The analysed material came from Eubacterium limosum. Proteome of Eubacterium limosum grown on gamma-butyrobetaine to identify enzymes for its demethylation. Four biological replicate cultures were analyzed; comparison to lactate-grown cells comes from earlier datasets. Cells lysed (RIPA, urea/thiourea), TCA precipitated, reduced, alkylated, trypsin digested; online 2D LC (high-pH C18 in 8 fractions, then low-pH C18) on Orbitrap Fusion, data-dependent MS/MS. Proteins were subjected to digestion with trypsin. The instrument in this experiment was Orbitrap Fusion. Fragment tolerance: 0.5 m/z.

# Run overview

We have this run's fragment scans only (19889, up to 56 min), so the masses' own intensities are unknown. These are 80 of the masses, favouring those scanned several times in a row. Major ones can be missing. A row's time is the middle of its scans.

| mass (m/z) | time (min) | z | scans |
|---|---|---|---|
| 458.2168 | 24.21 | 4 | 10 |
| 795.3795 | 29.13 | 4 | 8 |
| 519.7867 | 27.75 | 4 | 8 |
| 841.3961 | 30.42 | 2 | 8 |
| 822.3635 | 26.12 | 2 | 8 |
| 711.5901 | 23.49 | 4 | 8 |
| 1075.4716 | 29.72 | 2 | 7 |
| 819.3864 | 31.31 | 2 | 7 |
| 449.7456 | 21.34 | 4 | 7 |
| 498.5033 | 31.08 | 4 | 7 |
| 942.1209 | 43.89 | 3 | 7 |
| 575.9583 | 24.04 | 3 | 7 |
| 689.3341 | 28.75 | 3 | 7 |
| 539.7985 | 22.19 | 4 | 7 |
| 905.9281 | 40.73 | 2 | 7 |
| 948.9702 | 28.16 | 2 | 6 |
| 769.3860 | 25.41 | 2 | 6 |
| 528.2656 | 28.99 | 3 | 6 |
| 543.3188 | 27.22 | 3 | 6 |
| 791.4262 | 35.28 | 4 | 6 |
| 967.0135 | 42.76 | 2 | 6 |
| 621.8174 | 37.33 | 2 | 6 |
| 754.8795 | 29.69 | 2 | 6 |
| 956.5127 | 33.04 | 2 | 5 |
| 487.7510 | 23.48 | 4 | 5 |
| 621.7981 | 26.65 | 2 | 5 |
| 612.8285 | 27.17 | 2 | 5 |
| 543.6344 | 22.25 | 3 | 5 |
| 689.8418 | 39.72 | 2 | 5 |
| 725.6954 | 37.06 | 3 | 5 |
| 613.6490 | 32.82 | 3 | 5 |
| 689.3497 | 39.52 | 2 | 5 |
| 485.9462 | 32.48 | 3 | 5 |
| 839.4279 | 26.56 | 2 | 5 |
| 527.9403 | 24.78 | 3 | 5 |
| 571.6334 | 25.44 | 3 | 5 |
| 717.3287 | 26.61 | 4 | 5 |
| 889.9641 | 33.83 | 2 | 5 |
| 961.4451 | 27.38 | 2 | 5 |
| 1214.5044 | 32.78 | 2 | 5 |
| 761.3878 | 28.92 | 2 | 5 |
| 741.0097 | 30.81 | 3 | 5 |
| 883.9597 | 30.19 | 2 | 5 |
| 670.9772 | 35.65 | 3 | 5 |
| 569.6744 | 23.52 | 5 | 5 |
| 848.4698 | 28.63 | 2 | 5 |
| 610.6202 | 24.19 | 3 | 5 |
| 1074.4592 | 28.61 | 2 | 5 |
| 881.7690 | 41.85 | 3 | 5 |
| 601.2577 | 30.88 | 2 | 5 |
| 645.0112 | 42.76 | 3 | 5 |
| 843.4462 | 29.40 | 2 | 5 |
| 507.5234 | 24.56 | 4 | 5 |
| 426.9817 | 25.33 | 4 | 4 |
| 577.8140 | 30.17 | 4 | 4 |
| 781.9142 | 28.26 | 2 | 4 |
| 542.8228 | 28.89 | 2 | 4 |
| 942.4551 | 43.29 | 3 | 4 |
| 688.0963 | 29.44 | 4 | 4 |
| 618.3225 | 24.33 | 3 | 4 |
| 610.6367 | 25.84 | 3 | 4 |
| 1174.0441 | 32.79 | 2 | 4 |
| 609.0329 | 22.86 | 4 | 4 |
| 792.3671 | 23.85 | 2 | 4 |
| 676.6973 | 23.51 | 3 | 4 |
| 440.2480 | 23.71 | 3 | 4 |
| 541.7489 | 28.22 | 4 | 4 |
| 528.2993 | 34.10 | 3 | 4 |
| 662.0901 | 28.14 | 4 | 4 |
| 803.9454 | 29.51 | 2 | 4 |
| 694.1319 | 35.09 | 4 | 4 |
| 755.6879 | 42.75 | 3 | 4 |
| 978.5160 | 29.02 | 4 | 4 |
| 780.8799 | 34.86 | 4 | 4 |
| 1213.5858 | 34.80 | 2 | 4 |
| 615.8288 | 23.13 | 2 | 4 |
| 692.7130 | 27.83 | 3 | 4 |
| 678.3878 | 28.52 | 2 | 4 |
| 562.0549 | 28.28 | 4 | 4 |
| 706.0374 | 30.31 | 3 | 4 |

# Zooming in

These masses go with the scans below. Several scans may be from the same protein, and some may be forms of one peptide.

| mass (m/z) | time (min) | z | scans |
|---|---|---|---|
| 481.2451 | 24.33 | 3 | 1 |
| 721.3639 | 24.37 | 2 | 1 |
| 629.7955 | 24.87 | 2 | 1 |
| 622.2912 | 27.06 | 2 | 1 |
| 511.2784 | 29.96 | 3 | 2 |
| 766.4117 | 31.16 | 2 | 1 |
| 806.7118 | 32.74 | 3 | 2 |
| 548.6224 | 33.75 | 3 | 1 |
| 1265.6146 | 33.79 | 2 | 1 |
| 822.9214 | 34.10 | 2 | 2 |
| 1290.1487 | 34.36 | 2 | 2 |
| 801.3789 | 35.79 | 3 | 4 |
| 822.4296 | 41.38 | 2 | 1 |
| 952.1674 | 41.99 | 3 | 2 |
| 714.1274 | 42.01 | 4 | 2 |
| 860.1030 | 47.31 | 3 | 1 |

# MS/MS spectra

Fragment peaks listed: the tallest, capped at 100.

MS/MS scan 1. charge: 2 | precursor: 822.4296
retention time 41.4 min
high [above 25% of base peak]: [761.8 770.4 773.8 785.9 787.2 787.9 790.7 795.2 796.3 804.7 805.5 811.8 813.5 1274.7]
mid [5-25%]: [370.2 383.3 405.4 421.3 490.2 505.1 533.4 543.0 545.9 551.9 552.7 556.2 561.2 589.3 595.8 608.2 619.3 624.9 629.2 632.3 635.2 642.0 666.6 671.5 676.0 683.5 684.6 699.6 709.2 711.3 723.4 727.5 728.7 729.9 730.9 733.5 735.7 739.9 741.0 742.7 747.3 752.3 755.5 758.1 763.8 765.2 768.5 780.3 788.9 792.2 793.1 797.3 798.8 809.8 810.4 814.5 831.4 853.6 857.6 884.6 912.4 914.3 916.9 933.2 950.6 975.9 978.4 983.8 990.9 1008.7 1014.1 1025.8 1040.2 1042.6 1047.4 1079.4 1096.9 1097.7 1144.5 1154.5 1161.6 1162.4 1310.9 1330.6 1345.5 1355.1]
ID: ALNALNSEVLEDLDK, almost certain
Annotation: 490.2 y4, 619.3 y5, 831.4 y7, 1047.4 y9, 1161.6 y10, 1274.7 y11, 1345.5 y12, 787.2 y14++, 370.2 b4, 912.4 b9, 1025.8 b10, 1154.5 b11, 1144.5 y10-NH3, 1008.7 b10-NH3, 1162.4 y10 iso1

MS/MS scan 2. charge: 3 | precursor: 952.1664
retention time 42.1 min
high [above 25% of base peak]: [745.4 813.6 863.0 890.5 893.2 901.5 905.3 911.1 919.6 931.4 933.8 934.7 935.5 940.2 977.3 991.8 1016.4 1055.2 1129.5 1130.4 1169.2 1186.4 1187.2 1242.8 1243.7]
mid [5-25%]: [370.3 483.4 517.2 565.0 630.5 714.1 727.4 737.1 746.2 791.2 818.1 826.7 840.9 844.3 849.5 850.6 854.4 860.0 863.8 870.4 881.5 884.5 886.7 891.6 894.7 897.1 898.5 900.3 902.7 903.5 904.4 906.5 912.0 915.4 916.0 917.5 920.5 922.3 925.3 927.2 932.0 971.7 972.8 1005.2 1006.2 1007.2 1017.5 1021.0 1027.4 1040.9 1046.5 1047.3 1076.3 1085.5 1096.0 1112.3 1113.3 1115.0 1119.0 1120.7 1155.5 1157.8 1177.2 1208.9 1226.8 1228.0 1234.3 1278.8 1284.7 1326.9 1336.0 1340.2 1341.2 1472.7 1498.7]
ID: ALNALNSEVLEDLDKVIDGVDLDNIR selected as M+1, highly likely
Annotation: 517.2 y4, 630.5 y5, 745.4 y6, 844.3 y7, 901.5 y8, 1016.4 y9, 850.6 y15++, 971.7 y17++, 1021.0 y18++, 1085.5 y19++, 1186.4 y21++, 1242.8 y22++, 370.3 b4, 483.4 b5, 863.0 b16++, 919.6 b17++, 977.3 b18++, 1055.2 b20++, 1169.2 b22++, 1226.8 b23++, 1340.2 b25++, 826.7 y7-H2O, 727.4 y6-H2O or y13-H2O++, 813.6 b15++ or b8, 1129.5 y10 or y20++, 902.7 y8 iso1, 1017.5 y9 iso1

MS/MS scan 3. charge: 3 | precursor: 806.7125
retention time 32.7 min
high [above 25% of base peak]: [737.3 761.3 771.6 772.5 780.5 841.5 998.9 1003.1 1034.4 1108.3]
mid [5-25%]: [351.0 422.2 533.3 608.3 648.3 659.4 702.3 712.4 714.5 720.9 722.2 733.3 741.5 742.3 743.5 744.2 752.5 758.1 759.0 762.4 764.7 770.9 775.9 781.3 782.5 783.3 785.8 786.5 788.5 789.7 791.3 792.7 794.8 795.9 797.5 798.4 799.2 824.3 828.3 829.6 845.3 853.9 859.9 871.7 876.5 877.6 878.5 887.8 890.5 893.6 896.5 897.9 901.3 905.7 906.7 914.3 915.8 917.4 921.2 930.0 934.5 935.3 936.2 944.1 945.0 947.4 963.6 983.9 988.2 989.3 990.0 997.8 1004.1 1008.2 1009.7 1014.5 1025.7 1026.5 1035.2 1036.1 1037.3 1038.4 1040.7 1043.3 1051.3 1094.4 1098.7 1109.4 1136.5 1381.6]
ID: SFVAGADIGEM(ox)SSLTQAEGEAFGK, almost certain
Annotation: 351.0 y3, 422.2 y4, 608.3 y6, 737.3 y7, 829.6 y16++, 1043.3 y21++, 648.3 b7, 761.3 b8, 947.4 b10, 1094.4 b11, 1381.6 b14, 841.5 b17++, 998.9 b20++, 1034.4 b21++, 1108.3 b22++, 1136.5 b23++, 743.5 b8-H2O, 990.0 b20-H2O++, 762.4 b8 iso1

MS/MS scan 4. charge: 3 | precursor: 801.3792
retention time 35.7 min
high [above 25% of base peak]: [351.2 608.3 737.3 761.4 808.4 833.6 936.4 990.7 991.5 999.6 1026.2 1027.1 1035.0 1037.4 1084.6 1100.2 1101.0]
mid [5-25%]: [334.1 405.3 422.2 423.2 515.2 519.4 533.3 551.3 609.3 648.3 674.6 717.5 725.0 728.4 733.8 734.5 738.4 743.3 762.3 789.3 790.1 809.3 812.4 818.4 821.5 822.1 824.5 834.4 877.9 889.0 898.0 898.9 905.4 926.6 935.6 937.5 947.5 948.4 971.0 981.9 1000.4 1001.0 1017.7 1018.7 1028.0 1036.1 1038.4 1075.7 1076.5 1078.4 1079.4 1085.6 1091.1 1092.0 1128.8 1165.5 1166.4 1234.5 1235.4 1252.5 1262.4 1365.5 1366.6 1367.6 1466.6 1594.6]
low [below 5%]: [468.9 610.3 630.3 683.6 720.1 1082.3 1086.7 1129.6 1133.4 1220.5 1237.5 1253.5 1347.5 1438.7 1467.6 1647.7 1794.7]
Relative to scan 3, this peptide measures about 16.00 Da lighter. Recurring here: that scan's b7, b8, b10, y3, y4, y6 and y7. Shifted by that mass, divided by the ion's charge: scan 3's b11 to 1078.4, b14 to 1365.5, b17++ to 833.6, b22++ to 1100.2, y16++ to 821.5.
ID: SFVAGADIGEMSSLTQAEGEAFGK, almost certain
Annotation: 351.2 y3, 422.2 y4, 551.3 y5, 608.3 y6, 737.3 y7, 808.4 y8, 936.4 y9, 468.9 y9++, 1037.4 y10, 519.4 y10++, 1237.5 y12, 728.4 y14++, 821.5 y16++, 877.9 y17++, 935.6 y18++, 971.0 y19++, 999.6 y20++, 1035.0 y21++, 1084.6 y22++, 334.1 b3, 533.3 b6, 648.3 b7, 761.4 b8, 818.4 b9, 947.5 b10, 1078.4 b11, 1165.5 b12, 1252.5 b13, 1365.5 b14, 1466.6 b15, 733.8 b15++, 1594.6 b16, 833.6 b17++, 1794.7 b18, 898.0 b18++, 1100.2 b22++, 812.4 y16-H2O++, 1075.7 y22-H2O++, 515.2 b6-H2O, 630.3 b7-H2O, 743.3 b8-H2O, 1347.5 b14-H2O, 725.0 b15-H2O++, 1647.7 b17-H2O, 824.5 b17-H2O++, 889.0 b18-H2O++, 981.9 b20-H2O++, 1017.7 b21-H2O++, 1091.1 b22-H2O++, 926.6 b19++ or y18-H2O++, 990.7 b20++ or y20-H2O++, 1026.2 b21++ or y21-H2O++, 423.2 y4 iso1, 609.3 y6 iso1, 738.4 y7 iso1, 762.3 b8 iso1, 809.3 y8 iso1, 937.5 y9 iso1, 948.4 b10 iso1, 1038.4 y10 iso1, 1079.4 b11 iso1, 1166.4 b12 iso1, 1253.5 b13 iso1, 1366.6 b14 iso1, 1467.6 b15 iso1

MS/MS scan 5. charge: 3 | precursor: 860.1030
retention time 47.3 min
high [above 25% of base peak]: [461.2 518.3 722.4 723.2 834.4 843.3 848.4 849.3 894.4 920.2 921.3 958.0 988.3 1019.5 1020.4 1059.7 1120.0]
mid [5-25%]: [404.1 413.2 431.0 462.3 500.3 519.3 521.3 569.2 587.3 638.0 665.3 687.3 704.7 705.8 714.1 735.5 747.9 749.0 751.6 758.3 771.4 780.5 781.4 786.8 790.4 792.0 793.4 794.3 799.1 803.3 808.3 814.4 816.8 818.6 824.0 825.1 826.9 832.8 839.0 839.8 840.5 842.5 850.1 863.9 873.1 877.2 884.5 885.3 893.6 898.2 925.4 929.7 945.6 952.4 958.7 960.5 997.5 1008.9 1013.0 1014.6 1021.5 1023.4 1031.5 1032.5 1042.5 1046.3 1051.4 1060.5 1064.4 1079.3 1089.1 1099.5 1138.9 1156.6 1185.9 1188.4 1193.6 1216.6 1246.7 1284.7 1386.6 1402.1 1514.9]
ID: LASENATFGQPEVGLGITAGFGGTQR, almost certain
Annotation: 404.1 y3, 461.2 y4, 518.3 y5, 665.3 y6, 722.4 y7, 793.4 y8, 894.4 y9, 780.5 y16++, 873.1 y18++, 997.5 y20++, 687.3 b7, 834.4 b8, 1019.5 b10, 758.3 b15++, 786.8 b16++, 843.3 b17++, 893.6 b18++, 958.0 b20++, 1031.5 b21++, 1059.7 b22++, 500.3 y5-H2O, 1216.6 y13-H2O, 569.2 b6-NH3, 1099.5 b11-NH3, 884.5 b18-H2O++, 920.2 b19-H2O++, 1193.6 b25-H2O++, 462.3 y4 iso1, 519.3 y5 iso1, 723.2 y7 iso1, 794.3 y8 iso1

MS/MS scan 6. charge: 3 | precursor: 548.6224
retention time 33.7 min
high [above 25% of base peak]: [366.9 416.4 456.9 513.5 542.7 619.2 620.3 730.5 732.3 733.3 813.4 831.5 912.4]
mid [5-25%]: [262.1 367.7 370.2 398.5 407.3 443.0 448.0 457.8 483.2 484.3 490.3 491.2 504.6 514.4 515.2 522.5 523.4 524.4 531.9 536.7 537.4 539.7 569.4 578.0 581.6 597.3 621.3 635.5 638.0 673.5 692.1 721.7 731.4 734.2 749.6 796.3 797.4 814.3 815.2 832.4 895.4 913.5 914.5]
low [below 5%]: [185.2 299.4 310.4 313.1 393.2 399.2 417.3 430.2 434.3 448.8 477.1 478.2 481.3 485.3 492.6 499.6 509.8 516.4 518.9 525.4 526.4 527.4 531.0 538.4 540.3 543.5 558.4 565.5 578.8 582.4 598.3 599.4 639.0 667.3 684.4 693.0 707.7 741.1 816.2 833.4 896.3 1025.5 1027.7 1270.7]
Same neutral mass as scan 1, at another charge, but 8 min earlier. Recurring here: scan 1's b4, b9, b10, y4, y5 and y7.
ID: ALNALNSEVLEDLDK, almost certain
Annotation: 262.1 y2, 490.3 y4, 619.2 y5, 732.3 y6, 366.9 y6++, 831.5 y7, 416.4 y7++, 524.4 y9++, 581.6 y10++, 730.5 y13++, 185.2 b2, 370.2 b4, 483.2 b5, 597.3 b6, 684.4 b7, 813.4 b8, 912.4 b9, 456.9 b9++, 1025.5 b10, 513.5 b10++, 578.0 b11++, 635.5 b12++, 692.1 b13++, 749.6 b14++, 667.3 b7-NH3, 796.3 b8-NH3, 895.4 b9-NH3, 407.3 b8++ or y7-H2O++, 542.7 p-H2O+++, 484.3 b5 iso1, 491.2 y4 iso1, 620.3 y5 iso1, 733.3 y6 iso1, 896.3 b9-NH3 iso1, 913.5 b9 iso1

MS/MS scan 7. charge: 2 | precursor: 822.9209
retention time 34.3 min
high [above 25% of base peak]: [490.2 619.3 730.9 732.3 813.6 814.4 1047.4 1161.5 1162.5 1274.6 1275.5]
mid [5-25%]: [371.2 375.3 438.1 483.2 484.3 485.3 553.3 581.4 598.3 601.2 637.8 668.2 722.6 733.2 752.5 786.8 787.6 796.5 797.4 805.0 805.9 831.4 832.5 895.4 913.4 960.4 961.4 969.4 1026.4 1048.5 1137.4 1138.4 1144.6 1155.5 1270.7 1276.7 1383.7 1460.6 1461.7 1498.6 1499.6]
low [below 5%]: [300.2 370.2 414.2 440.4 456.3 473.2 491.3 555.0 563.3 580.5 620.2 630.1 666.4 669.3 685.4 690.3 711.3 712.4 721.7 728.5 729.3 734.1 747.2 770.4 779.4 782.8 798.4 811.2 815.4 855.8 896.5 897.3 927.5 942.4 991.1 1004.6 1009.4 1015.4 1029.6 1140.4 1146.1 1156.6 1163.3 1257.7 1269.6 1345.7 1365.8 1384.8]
Relative to scan 6, this peptide measures about 0.98 Da heavier. Recurring here: that scan's y4, y5, y6, y7 and y13++.
ID: ALN(deam)ALNSEVLEDLDK, almost certain
Annotation: 375.3 y3, 490.2 y4, 619.3 y5, 732.3 y6, 831.4 y7, 960.4 y8, 1047.4 y9, 1161.5 y10, 1274.6 y11, 637.8 y11++, 1345.7 y12, 1460.6 y13, 730.9 y13++, 787.6 y14++, 300.2 b3, 371.2 b4, 484.3 b5, 598.3 b6, 685.4 b7, 913.4 b9, 1026.4 b10, 1155.5 b11, 1270.7 b12, 1383.7 b13, 1498.6 b14, 473.2 y4-NH3, 942.4 y8-H2O, 1144.6 y10-NH3, 1257.7 y11-NH3, 668.2 b7-NH3, 796.5 b8-H2O, 895.4 b9-H2O, 1009.4 b10-NH3, 456.3 a5, 813.6 p-H2O++, 491.3 y4 iso1, 620.2 y5 iso1, 669.3 b7-NH3 iso1, 733.2 y6 iso1, 832.5 y7 iso1, 961.4 y8 iso1, 1048.5 y9 iso1, 1156.6 b11 iso1, 1162.5 y10 iso1, 1275.5 y11 iso1, 1384.8 b13 iso1, 1461.7 y13 iso1, 1499.6 b14 iso1

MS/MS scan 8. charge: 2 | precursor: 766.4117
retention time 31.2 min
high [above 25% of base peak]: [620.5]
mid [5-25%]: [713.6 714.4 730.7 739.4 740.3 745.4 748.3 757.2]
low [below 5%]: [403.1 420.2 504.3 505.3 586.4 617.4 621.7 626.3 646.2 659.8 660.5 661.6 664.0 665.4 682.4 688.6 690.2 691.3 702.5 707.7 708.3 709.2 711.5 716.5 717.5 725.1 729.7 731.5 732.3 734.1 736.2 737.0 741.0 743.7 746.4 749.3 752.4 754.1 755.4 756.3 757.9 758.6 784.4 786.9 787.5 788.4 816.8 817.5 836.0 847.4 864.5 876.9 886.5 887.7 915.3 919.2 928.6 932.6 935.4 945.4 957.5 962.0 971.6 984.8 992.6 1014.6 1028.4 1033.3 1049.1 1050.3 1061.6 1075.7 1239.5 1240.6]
ID: YEPQGAVAVITIDR, almost certain
Annotation: 504.3 y4, 716.5 y6, 787.5 y7, 886.5 y8, 1014.6 y10, 1239.5 y12, 620.5 y12++, 646.2 b6, 745.4 b7, 915.3 b9, 1028.4 b10, 717.5 y6 iso1, 788.4 y7 iso1, 1240.6 y12 iso1

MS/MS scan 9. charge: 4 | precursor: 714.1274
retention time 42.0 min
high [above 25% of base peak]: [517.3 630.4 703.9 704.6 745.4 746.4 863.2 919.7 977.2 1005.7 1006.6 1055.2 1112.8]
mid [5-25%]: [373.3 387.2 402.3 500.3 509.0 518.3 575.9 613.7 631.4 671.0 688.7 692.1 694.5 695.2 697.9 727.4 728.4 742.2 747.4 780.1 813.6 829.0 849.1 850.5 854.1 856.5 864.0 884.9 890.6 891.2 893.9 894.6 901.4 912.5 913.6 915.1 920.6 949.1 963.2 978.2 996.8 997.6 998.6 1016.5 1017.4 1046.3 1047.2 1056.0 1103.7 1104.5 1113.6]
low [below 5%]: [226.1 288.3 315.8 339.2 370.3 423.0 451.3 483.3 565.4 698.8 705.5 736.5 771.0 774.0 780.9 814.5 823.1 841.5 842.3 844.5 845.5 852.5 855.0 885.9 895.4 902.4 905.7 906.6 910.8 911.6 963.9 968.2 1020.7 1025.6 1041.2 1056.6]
Relative to scan 6, the neutral mass is about 1209.64 Da heavier. Shared peaks include scan 6's b4, b5, b9 and b10.
ID: ALNALNSEVLEDLDKVIDGVDLDNIR, almost certain
Annotation: 288.3 y2, 402.3 y3, 517.3 y4, 630.4 y5, 745.4 y6, 373.3 y6++, 844.5 y7, 901.4 y8, 1016.5 y9, 736.5 y13++, 915.1 y16++, 829.0 y22+++, 890.6 y24+++, 370.3 b4, 483.3 b5, 912.5 b9, 1025.6 b10, 863.2 b16++, 919.7 b17++, 977.2 b18++, 1005.7 b19++, 1055.2 b20++, 1112.8 b21++, 894.6 b9-H2O, 996.8 b19-H2O++, 1103.7 b21-H2O++, 813.6 b15++ or b8, 518.3 y4 iso1, 631.4 y5 iso1, 746.4 y6 iso1, 902.4 y8 iso1, 1017.4 y9 iso1

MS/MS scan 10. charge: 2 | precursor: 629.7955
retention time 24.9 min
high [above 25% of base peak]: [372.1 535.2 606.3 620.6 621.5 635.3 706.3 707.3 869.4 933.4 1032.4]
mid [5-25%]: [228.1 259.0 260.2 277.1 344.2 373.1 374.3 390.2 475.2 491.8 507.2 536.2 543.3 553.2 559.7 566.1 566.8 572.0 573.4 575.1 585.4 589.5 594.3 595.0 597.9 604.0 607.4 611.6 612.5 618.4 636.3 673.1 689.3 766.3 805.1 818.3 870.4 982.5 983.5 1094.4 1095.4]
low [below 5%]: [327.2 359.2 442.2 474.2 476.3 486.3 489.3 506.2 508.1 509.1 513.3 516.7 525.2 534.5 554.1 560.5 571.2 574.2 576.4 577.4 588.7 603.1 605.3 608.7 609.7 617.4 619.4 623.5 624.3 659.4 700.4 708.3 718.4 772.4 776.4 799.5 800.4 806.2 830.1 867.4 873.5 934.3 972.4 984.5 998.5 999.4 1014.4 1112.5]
ID: EM(ox)LYAC(cam)TNIK, almost certain
Annotation: 260.2 y2, 475.2 y4, 635.3 y5, 706.3 y6, 869.4 y7, 982.5 y8, 491.8 y8++, 277.1 b2, 390.2 b3, 553.2 b4, 624.3 b5, 689.3 y6-NH3, 259.0 b2-H2O, 372.1 b3-H2O, 535.2 b4-H2O, 606.3 b5-H2O, 766.3 b6-H2O, 867.4 b7-H2O, 1094.4 b9-H2O, 525.2 a4, 620.6 p-H2O++, 373.1 b3-H2O iso1, 476.3 y4 iso1, 536.2 b4-H2O iso1, 607.4 b5-H2O iso1, 636.3 y5 iso1, 707.3 y6 iso1, 870.4 y7 iso1, 983.5 y8 iso1

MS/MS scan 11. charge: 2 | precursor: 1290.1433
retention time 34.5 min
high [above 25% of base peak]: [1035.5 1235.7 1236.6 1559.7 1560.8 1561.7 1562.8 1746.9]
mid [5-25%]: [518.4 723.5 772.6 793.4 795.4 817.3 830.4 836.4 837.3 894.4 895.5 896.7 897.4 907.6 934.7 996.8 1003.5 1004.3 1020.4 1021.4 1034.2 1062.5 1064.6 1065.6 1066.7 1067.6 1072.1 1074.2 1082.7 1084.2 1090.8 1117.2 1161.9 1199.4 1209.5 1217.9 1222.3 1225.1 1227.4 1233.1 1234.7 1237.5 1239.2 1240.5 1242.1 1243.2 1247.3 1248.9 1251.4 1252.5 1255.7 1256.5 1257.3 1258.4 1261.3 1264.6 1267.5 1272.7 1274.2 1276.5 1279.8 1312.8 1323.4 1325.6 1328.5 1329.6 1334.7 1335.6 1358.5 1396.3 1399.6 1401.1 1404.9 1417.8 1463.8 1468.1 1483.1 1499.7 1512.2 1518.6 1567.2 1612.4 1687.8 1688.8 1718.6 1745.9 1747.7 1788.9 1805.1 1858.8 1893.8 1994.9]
ID: LASEN(deam)ATFGQPEVGLGITAGFGGTQR, about even; or LASENATFGQ(deam)PEVGLGITAGFGGTQR, less likely; or LASENATFGQPEVGLGITAGFGGTQ(deam)R, less likely
Localization is not certain.
Annotation, taking the likeliest candidate: 518.4 y5, 793.4 y8, 894.4 y9, 1064.6 y11, 1234.7 y13, 1559.7 y16, 1687.8 y17, 1020.4 b10, 817.3 b8-H2O, 1003.5 b10-NH3, 1328.5 b13-NH3, 1065.6 y11 iso1

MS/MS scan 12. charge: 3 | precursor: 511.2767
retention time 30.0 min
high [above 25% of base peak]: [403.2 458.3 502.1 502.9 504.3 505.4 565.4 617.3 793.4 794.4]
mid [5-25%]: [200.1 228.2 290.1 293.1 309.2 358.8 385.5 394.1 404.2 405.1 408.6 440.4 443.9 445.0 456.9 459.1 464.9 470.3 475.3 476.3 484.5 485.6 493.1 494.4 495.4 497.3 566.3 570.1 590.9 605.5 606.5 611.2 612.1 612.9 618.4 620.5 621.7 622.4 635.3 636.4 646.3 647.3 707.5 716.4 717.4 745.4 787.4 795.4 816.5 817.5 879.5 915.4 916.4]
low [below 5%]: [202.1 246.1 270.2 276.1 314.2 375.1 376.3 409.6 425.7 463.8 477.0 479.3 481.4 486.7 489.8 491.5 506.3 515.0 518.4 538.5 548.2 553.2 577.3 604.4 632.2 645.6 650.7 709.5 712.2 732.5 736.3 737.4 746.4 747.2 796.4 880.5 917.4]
Same neutral mass as scan 8, at another charge. Shared peaks include scan 8's b6, b7, b9, y4, y6, y7 and y12++.
ID: YEPQGAVAVITIDR, almost certain
Annotation: 290.1 y2, 403.2 y3, 504.3 y4, 617.3 y5, 309.2 y5++, 716.4 y6, 787.4 y7, 394.1 y7++, 443.9 y8++, 620.5 y12++, 293.1 b2, 646.3 b6, 745.4 b7, 408.6 b8++, 915.4 b9, 458.3 b9++, 565.4 b11++, 612.9 b12-H2O++, 404.2 y3 iso1, 618.4 y5 iso1, 746.4 b7 iso1, 916.4 b9 iso1

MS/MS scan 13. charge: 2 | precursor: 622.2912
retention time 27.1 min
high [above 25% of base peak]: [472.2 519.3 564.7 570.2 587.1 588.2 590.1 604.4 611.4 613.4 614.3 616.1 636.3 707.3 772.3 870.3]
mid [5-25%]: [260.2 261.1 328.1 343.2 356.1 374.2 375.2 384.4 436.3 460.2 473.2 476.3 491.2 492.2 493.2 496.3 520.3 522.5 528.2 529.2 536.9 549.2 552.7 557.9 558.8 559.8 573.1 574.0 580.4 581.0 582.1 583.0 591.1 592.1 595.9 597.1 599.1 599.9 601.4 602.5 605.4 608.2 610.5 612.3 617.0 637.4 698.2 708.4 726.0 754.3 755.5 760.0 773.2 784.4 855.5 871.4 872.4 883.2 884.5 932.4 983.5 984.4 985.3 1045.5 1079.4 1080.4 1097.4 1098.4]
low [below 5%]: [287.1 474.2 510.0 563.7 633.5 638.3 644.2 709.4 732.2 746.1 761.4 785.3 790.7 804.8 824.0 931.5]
ID: EMLYAC(cam)TN(deam)IK, almost certain
Annotation: 260.2 y2, 375.2 y3, 476.3 y4, 636.3 y5, 707.3 y6, 870.3 y7, 983.5 y8, 492.2 y8++, 374.2 b3, 608.2 b5, 984.4 b8, 356.1 b3-H2O, 519.3 b4-H2O, 1079.4 b9-H2O, 1080.4 b9-NH3, 613.4 p-H2O++, 520.3 b4-H2O iso1, 637.4 y5 iso1, 708.4 y6 iso1, 871.4 y7 iso1, 985.3 b8 iso1

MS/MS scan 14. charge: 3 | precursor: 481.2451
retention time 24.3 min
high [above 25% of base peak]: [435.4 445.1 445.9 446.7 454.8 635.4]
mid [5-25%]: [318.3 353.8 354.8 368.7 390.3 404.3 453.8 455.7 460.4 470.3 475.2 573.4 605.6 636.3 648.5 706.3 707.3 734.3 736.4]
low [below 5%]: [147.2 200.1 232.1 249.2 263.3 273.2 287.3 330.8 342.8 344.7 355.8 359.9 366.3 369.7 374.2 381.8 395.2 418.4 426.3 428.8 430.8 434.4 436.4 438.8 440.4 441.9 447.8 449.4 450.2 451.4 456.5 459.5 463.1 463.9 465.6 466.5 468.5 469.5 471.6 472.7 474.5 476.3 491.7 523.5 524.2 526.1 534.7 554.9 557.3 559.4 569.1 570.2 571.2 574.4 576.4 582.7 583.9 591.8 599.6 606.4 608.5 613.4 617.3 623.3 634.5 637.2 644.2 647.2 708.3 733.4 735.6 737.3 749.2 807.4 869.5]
Compared with scan 10, this peptide measures about 183.14 Da heavier. Shared peaks include that scan's y5, y6 and y7. Shifted by that mass: scan 10's b2 to 460.4 (b4 here), b3 to 573.4 (b5 here), b4 to 736.4 (b6 here), b5 to 807.4 (b7 here).
ID: AKEMLYAC(cam)TNIK, almost certain
Annotation: 374.2 y3, 635.4 y5, 318.3 y5++, 706.3 y6, 353.8 y6++, 869.5 y7, 435.4 y7++, 200.1 b2, 460.4 b4, 573.4 b5, 736.4 b6, 368.7 b6++, 807.4 b7, 404.3 b7++, 591.8 b10++, 648.5 b11++, 574.4 b5 iso1, 636.3 y5 iso1, 707.3 y6 iso1, 737.3 b6 iso1

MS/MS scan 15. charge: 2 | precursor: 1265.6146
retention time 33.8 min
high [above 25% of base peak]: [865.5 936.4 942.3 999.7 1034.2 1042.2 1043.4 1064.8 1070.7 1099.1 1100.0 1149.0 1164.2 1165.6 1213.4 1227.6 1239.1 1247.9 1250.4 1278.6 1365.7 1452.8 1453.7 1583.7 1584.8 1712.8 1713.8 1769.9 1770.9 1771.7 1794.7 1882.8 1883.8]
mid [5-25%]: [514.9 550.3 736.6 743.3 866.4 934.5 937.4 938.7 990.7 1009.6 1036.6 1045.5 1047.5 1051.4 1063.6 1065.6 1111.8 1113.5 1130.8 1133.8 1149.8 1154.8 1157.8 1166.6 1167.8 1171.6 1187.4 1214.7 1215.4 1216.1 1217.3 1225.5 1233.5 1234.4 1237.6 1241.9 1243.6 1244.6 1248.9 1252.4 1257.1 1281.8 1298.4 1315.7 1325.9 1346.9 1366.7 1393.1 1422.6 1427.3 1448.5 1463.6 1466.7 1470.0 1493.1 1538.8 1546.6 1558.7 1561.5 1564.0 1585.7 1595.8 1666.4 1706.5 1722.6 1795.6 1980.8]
Relative to scan 4, the neutral mass is about 128.10 Da heavier. The peaks in common include that scan's b15 and b18. Shifted by that mass: that scan's y4 to 550.3 (y5 here), y6 to 736.6 (y7 here), y7 to 865.5 (y8 here), y8 to 936.4 (y9 here), y9 to 1064.8 (y10 here).
ID: SFVAGADIGEMSSLTQAEGEAFGKK, almost certain
Annotation: 550.3 y5, 736.6 y7, 865.5 y8, 936.4 y9, 1064.8 y10, 1278.6 y12, 1365.7 y13, 1452.8 y14, 1583.7 y15, 1712.8 y16, 1769.9 y17, 1882.8 y18, 942.3 y18++, 999.7 y19++, 1063.6 y21++, 1099.1 y22++, 1149.0 y23++, 1466.7 b15, 1794.7 b18, 1980.8 b20, 1047.5 y10-NH3, 743.3 b8-H2O, 1165.6 y11 or b12, 866.4 y8 iso1, 937.4 y9 iso1, 1065.6 y10 iso1, 1366.7 y13 iso1, 1453.7 y14 iso1, 1584.8 y15 iso1, 1713.8 y16 iso1, 1770.9 y17 iso1, 1795.6 b18 iso1

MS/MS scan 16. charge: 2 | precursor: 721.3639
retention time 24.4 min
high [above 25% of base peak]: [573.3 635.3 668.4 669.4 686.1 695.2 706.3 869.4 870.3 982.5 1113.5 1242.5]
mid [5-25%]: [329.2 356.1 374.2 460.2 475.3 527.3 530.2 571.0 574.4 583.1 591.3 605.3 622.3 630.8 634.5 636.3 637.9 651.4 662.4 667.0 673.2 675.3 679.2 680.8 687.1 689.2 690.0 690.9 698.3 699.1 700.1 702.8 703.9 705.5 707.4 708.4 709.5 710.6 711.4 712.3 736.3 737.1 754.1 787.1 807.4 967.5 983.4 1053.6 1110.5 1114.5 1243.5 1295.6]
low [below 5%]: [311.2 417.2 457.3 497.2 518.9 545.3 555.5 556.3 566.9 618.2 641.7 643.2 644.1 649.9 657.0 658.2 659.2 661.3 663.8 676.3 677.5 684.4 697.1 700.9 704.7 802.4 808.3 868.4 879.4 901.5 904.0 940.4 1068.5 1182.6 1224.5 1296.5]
Same neutral mass as scan 14, in a different charge state and at about the same time. The peaks in common include scan 14's b4, b5, b6, b7, y3, y5, y6 and y7.
ID: AKEMLYAC(cam)TNIK, almost certain
Annotation: 374.2 y3, 475.3 y4, 635.3 y5, 706.3 y6, 869.4 y7, 982.5 y8, 1113.5 y9, 1242.5 y10, 686.1 y11++, 329.2 b3, 460.2 b4, 573.3 b5, 736.3 b6, 807.4 b7, 967.5 b8, 1068.5 b9, 1182.6 b10, 1295.6 b11, 457.3 y4-H2O, 689.2 y6-NH3, 1224.5 y10-H2O, 545.3 a5, 712.3 p-H2O++, 574.4 b5 iso1, 636.3 y5 iso1, 707.4 y6 iso1, 737.1 b6 iso1, 808.3 b7 iso1, 870.3 y7 iso1, 983.4 y8 iso1, 1114.5 y9 iso1, 1243.5 y10 iso1, 1296.5 b11 iso1

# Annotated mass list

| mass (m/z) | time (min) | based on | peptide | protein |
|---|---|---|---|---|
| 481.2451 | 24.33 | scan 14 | AKEMLYAC(cam)TNIK | short-chain-enoyl-CoA hydratase (A0AAC9QRI4) |
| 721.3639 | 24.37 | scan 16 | AKEMLYAC(cam)TNIK | short-chain-enoyl-CoA hydratase (A0AAC9QRI4) |
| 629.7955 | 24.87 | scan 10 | EM(ox)LYAC(cam)TNIK | short-chain-enoyl-CoA hydratase (A0AAC9QRI4) |
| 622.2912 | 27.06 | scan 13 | EMLYAC(cam)TN(deam)IK | short-chain-enoyl-CoA hydratase (A0AAC9QRI4) |
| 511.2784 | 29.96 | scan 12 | YEPQGAVAVITIDR | short-chain-enoyl-CoA hydratase (A0AAC9QRI4) |
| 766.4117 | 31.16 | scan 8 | YEPQGAVAVITIDR | short-chain-enoyl-CoA hydratase (A0AAC9QRI4) |
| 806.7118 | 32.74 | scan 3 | SFVAGADIGEM(ox)SSLTQAEGEAFGK | short-chain-enoyl-CoA hydratase (A0AAC9QRI4) |
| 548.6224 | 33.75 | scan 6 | ALNALNSEVLEDLDK | short-chain-enoyl-CoA hydratase (A0AAC9QRI4) |
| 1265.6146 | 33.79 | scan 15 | SFVAGADIGEMSSLTQAEGEAFGKK | short-chain-enoyl-CoA hydratase (A0AAC9QRI4) |
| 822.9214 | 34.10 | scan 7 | ALN(deam)ALNSEVLEDLDK | short-chain-enoyl-CoA hydratase (A0AAC9QRI4) |
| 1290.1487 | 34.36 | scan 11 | LASEN(deam)ATFGQPEVGLGITAGFGGTQR (only a guess) | short-chain-enoyl-CoA hydratase (A0AAC9QRI4), if the peptide is right |
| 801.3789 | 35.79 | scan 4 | SFVAGADIGEMSSLTQAEGEAFGK | short-chain-enoyl-CoA hydratase (A0AAC9QRI4) |
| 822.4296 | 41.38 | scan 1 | ALNALNSEVLEDLDK | short-chain-enoyl-CoA hydratase (A0AAC9QRI4) |
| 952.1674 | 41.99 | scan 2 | ALNALNSEVLEDLDKVIDGVDLDNIR selected as M+1 | short-chain-enoyl-CoA hydratase (A0AAC9QRI4) |
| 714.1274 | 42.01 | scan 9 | ALNALNSEVLEDLDKVIDGVDLDNIR | short-chain-enoyl-CoA hydratase (A0AAC9QRI4) |
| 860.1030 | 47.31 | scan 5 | LASENATFGQPEVGLGITAGFGGTQR | short-chain-enoyl-CoA hydratase (A0AAC9QRI4) |

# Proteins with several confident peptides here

- Scans 1, 2, 3, 4, 5, 6, 7, 8, 9, 10, 12, 13, 14, 15 and 16: 8 peptides of short-chain-enoyl-CoA hydratase (B2M23_01190, A0AAC9QRI4). These scans cover residues 6-19, 22-47, 58-82, 120-145 and 155-166 of its 258 residues. Scan 11 may belong here too.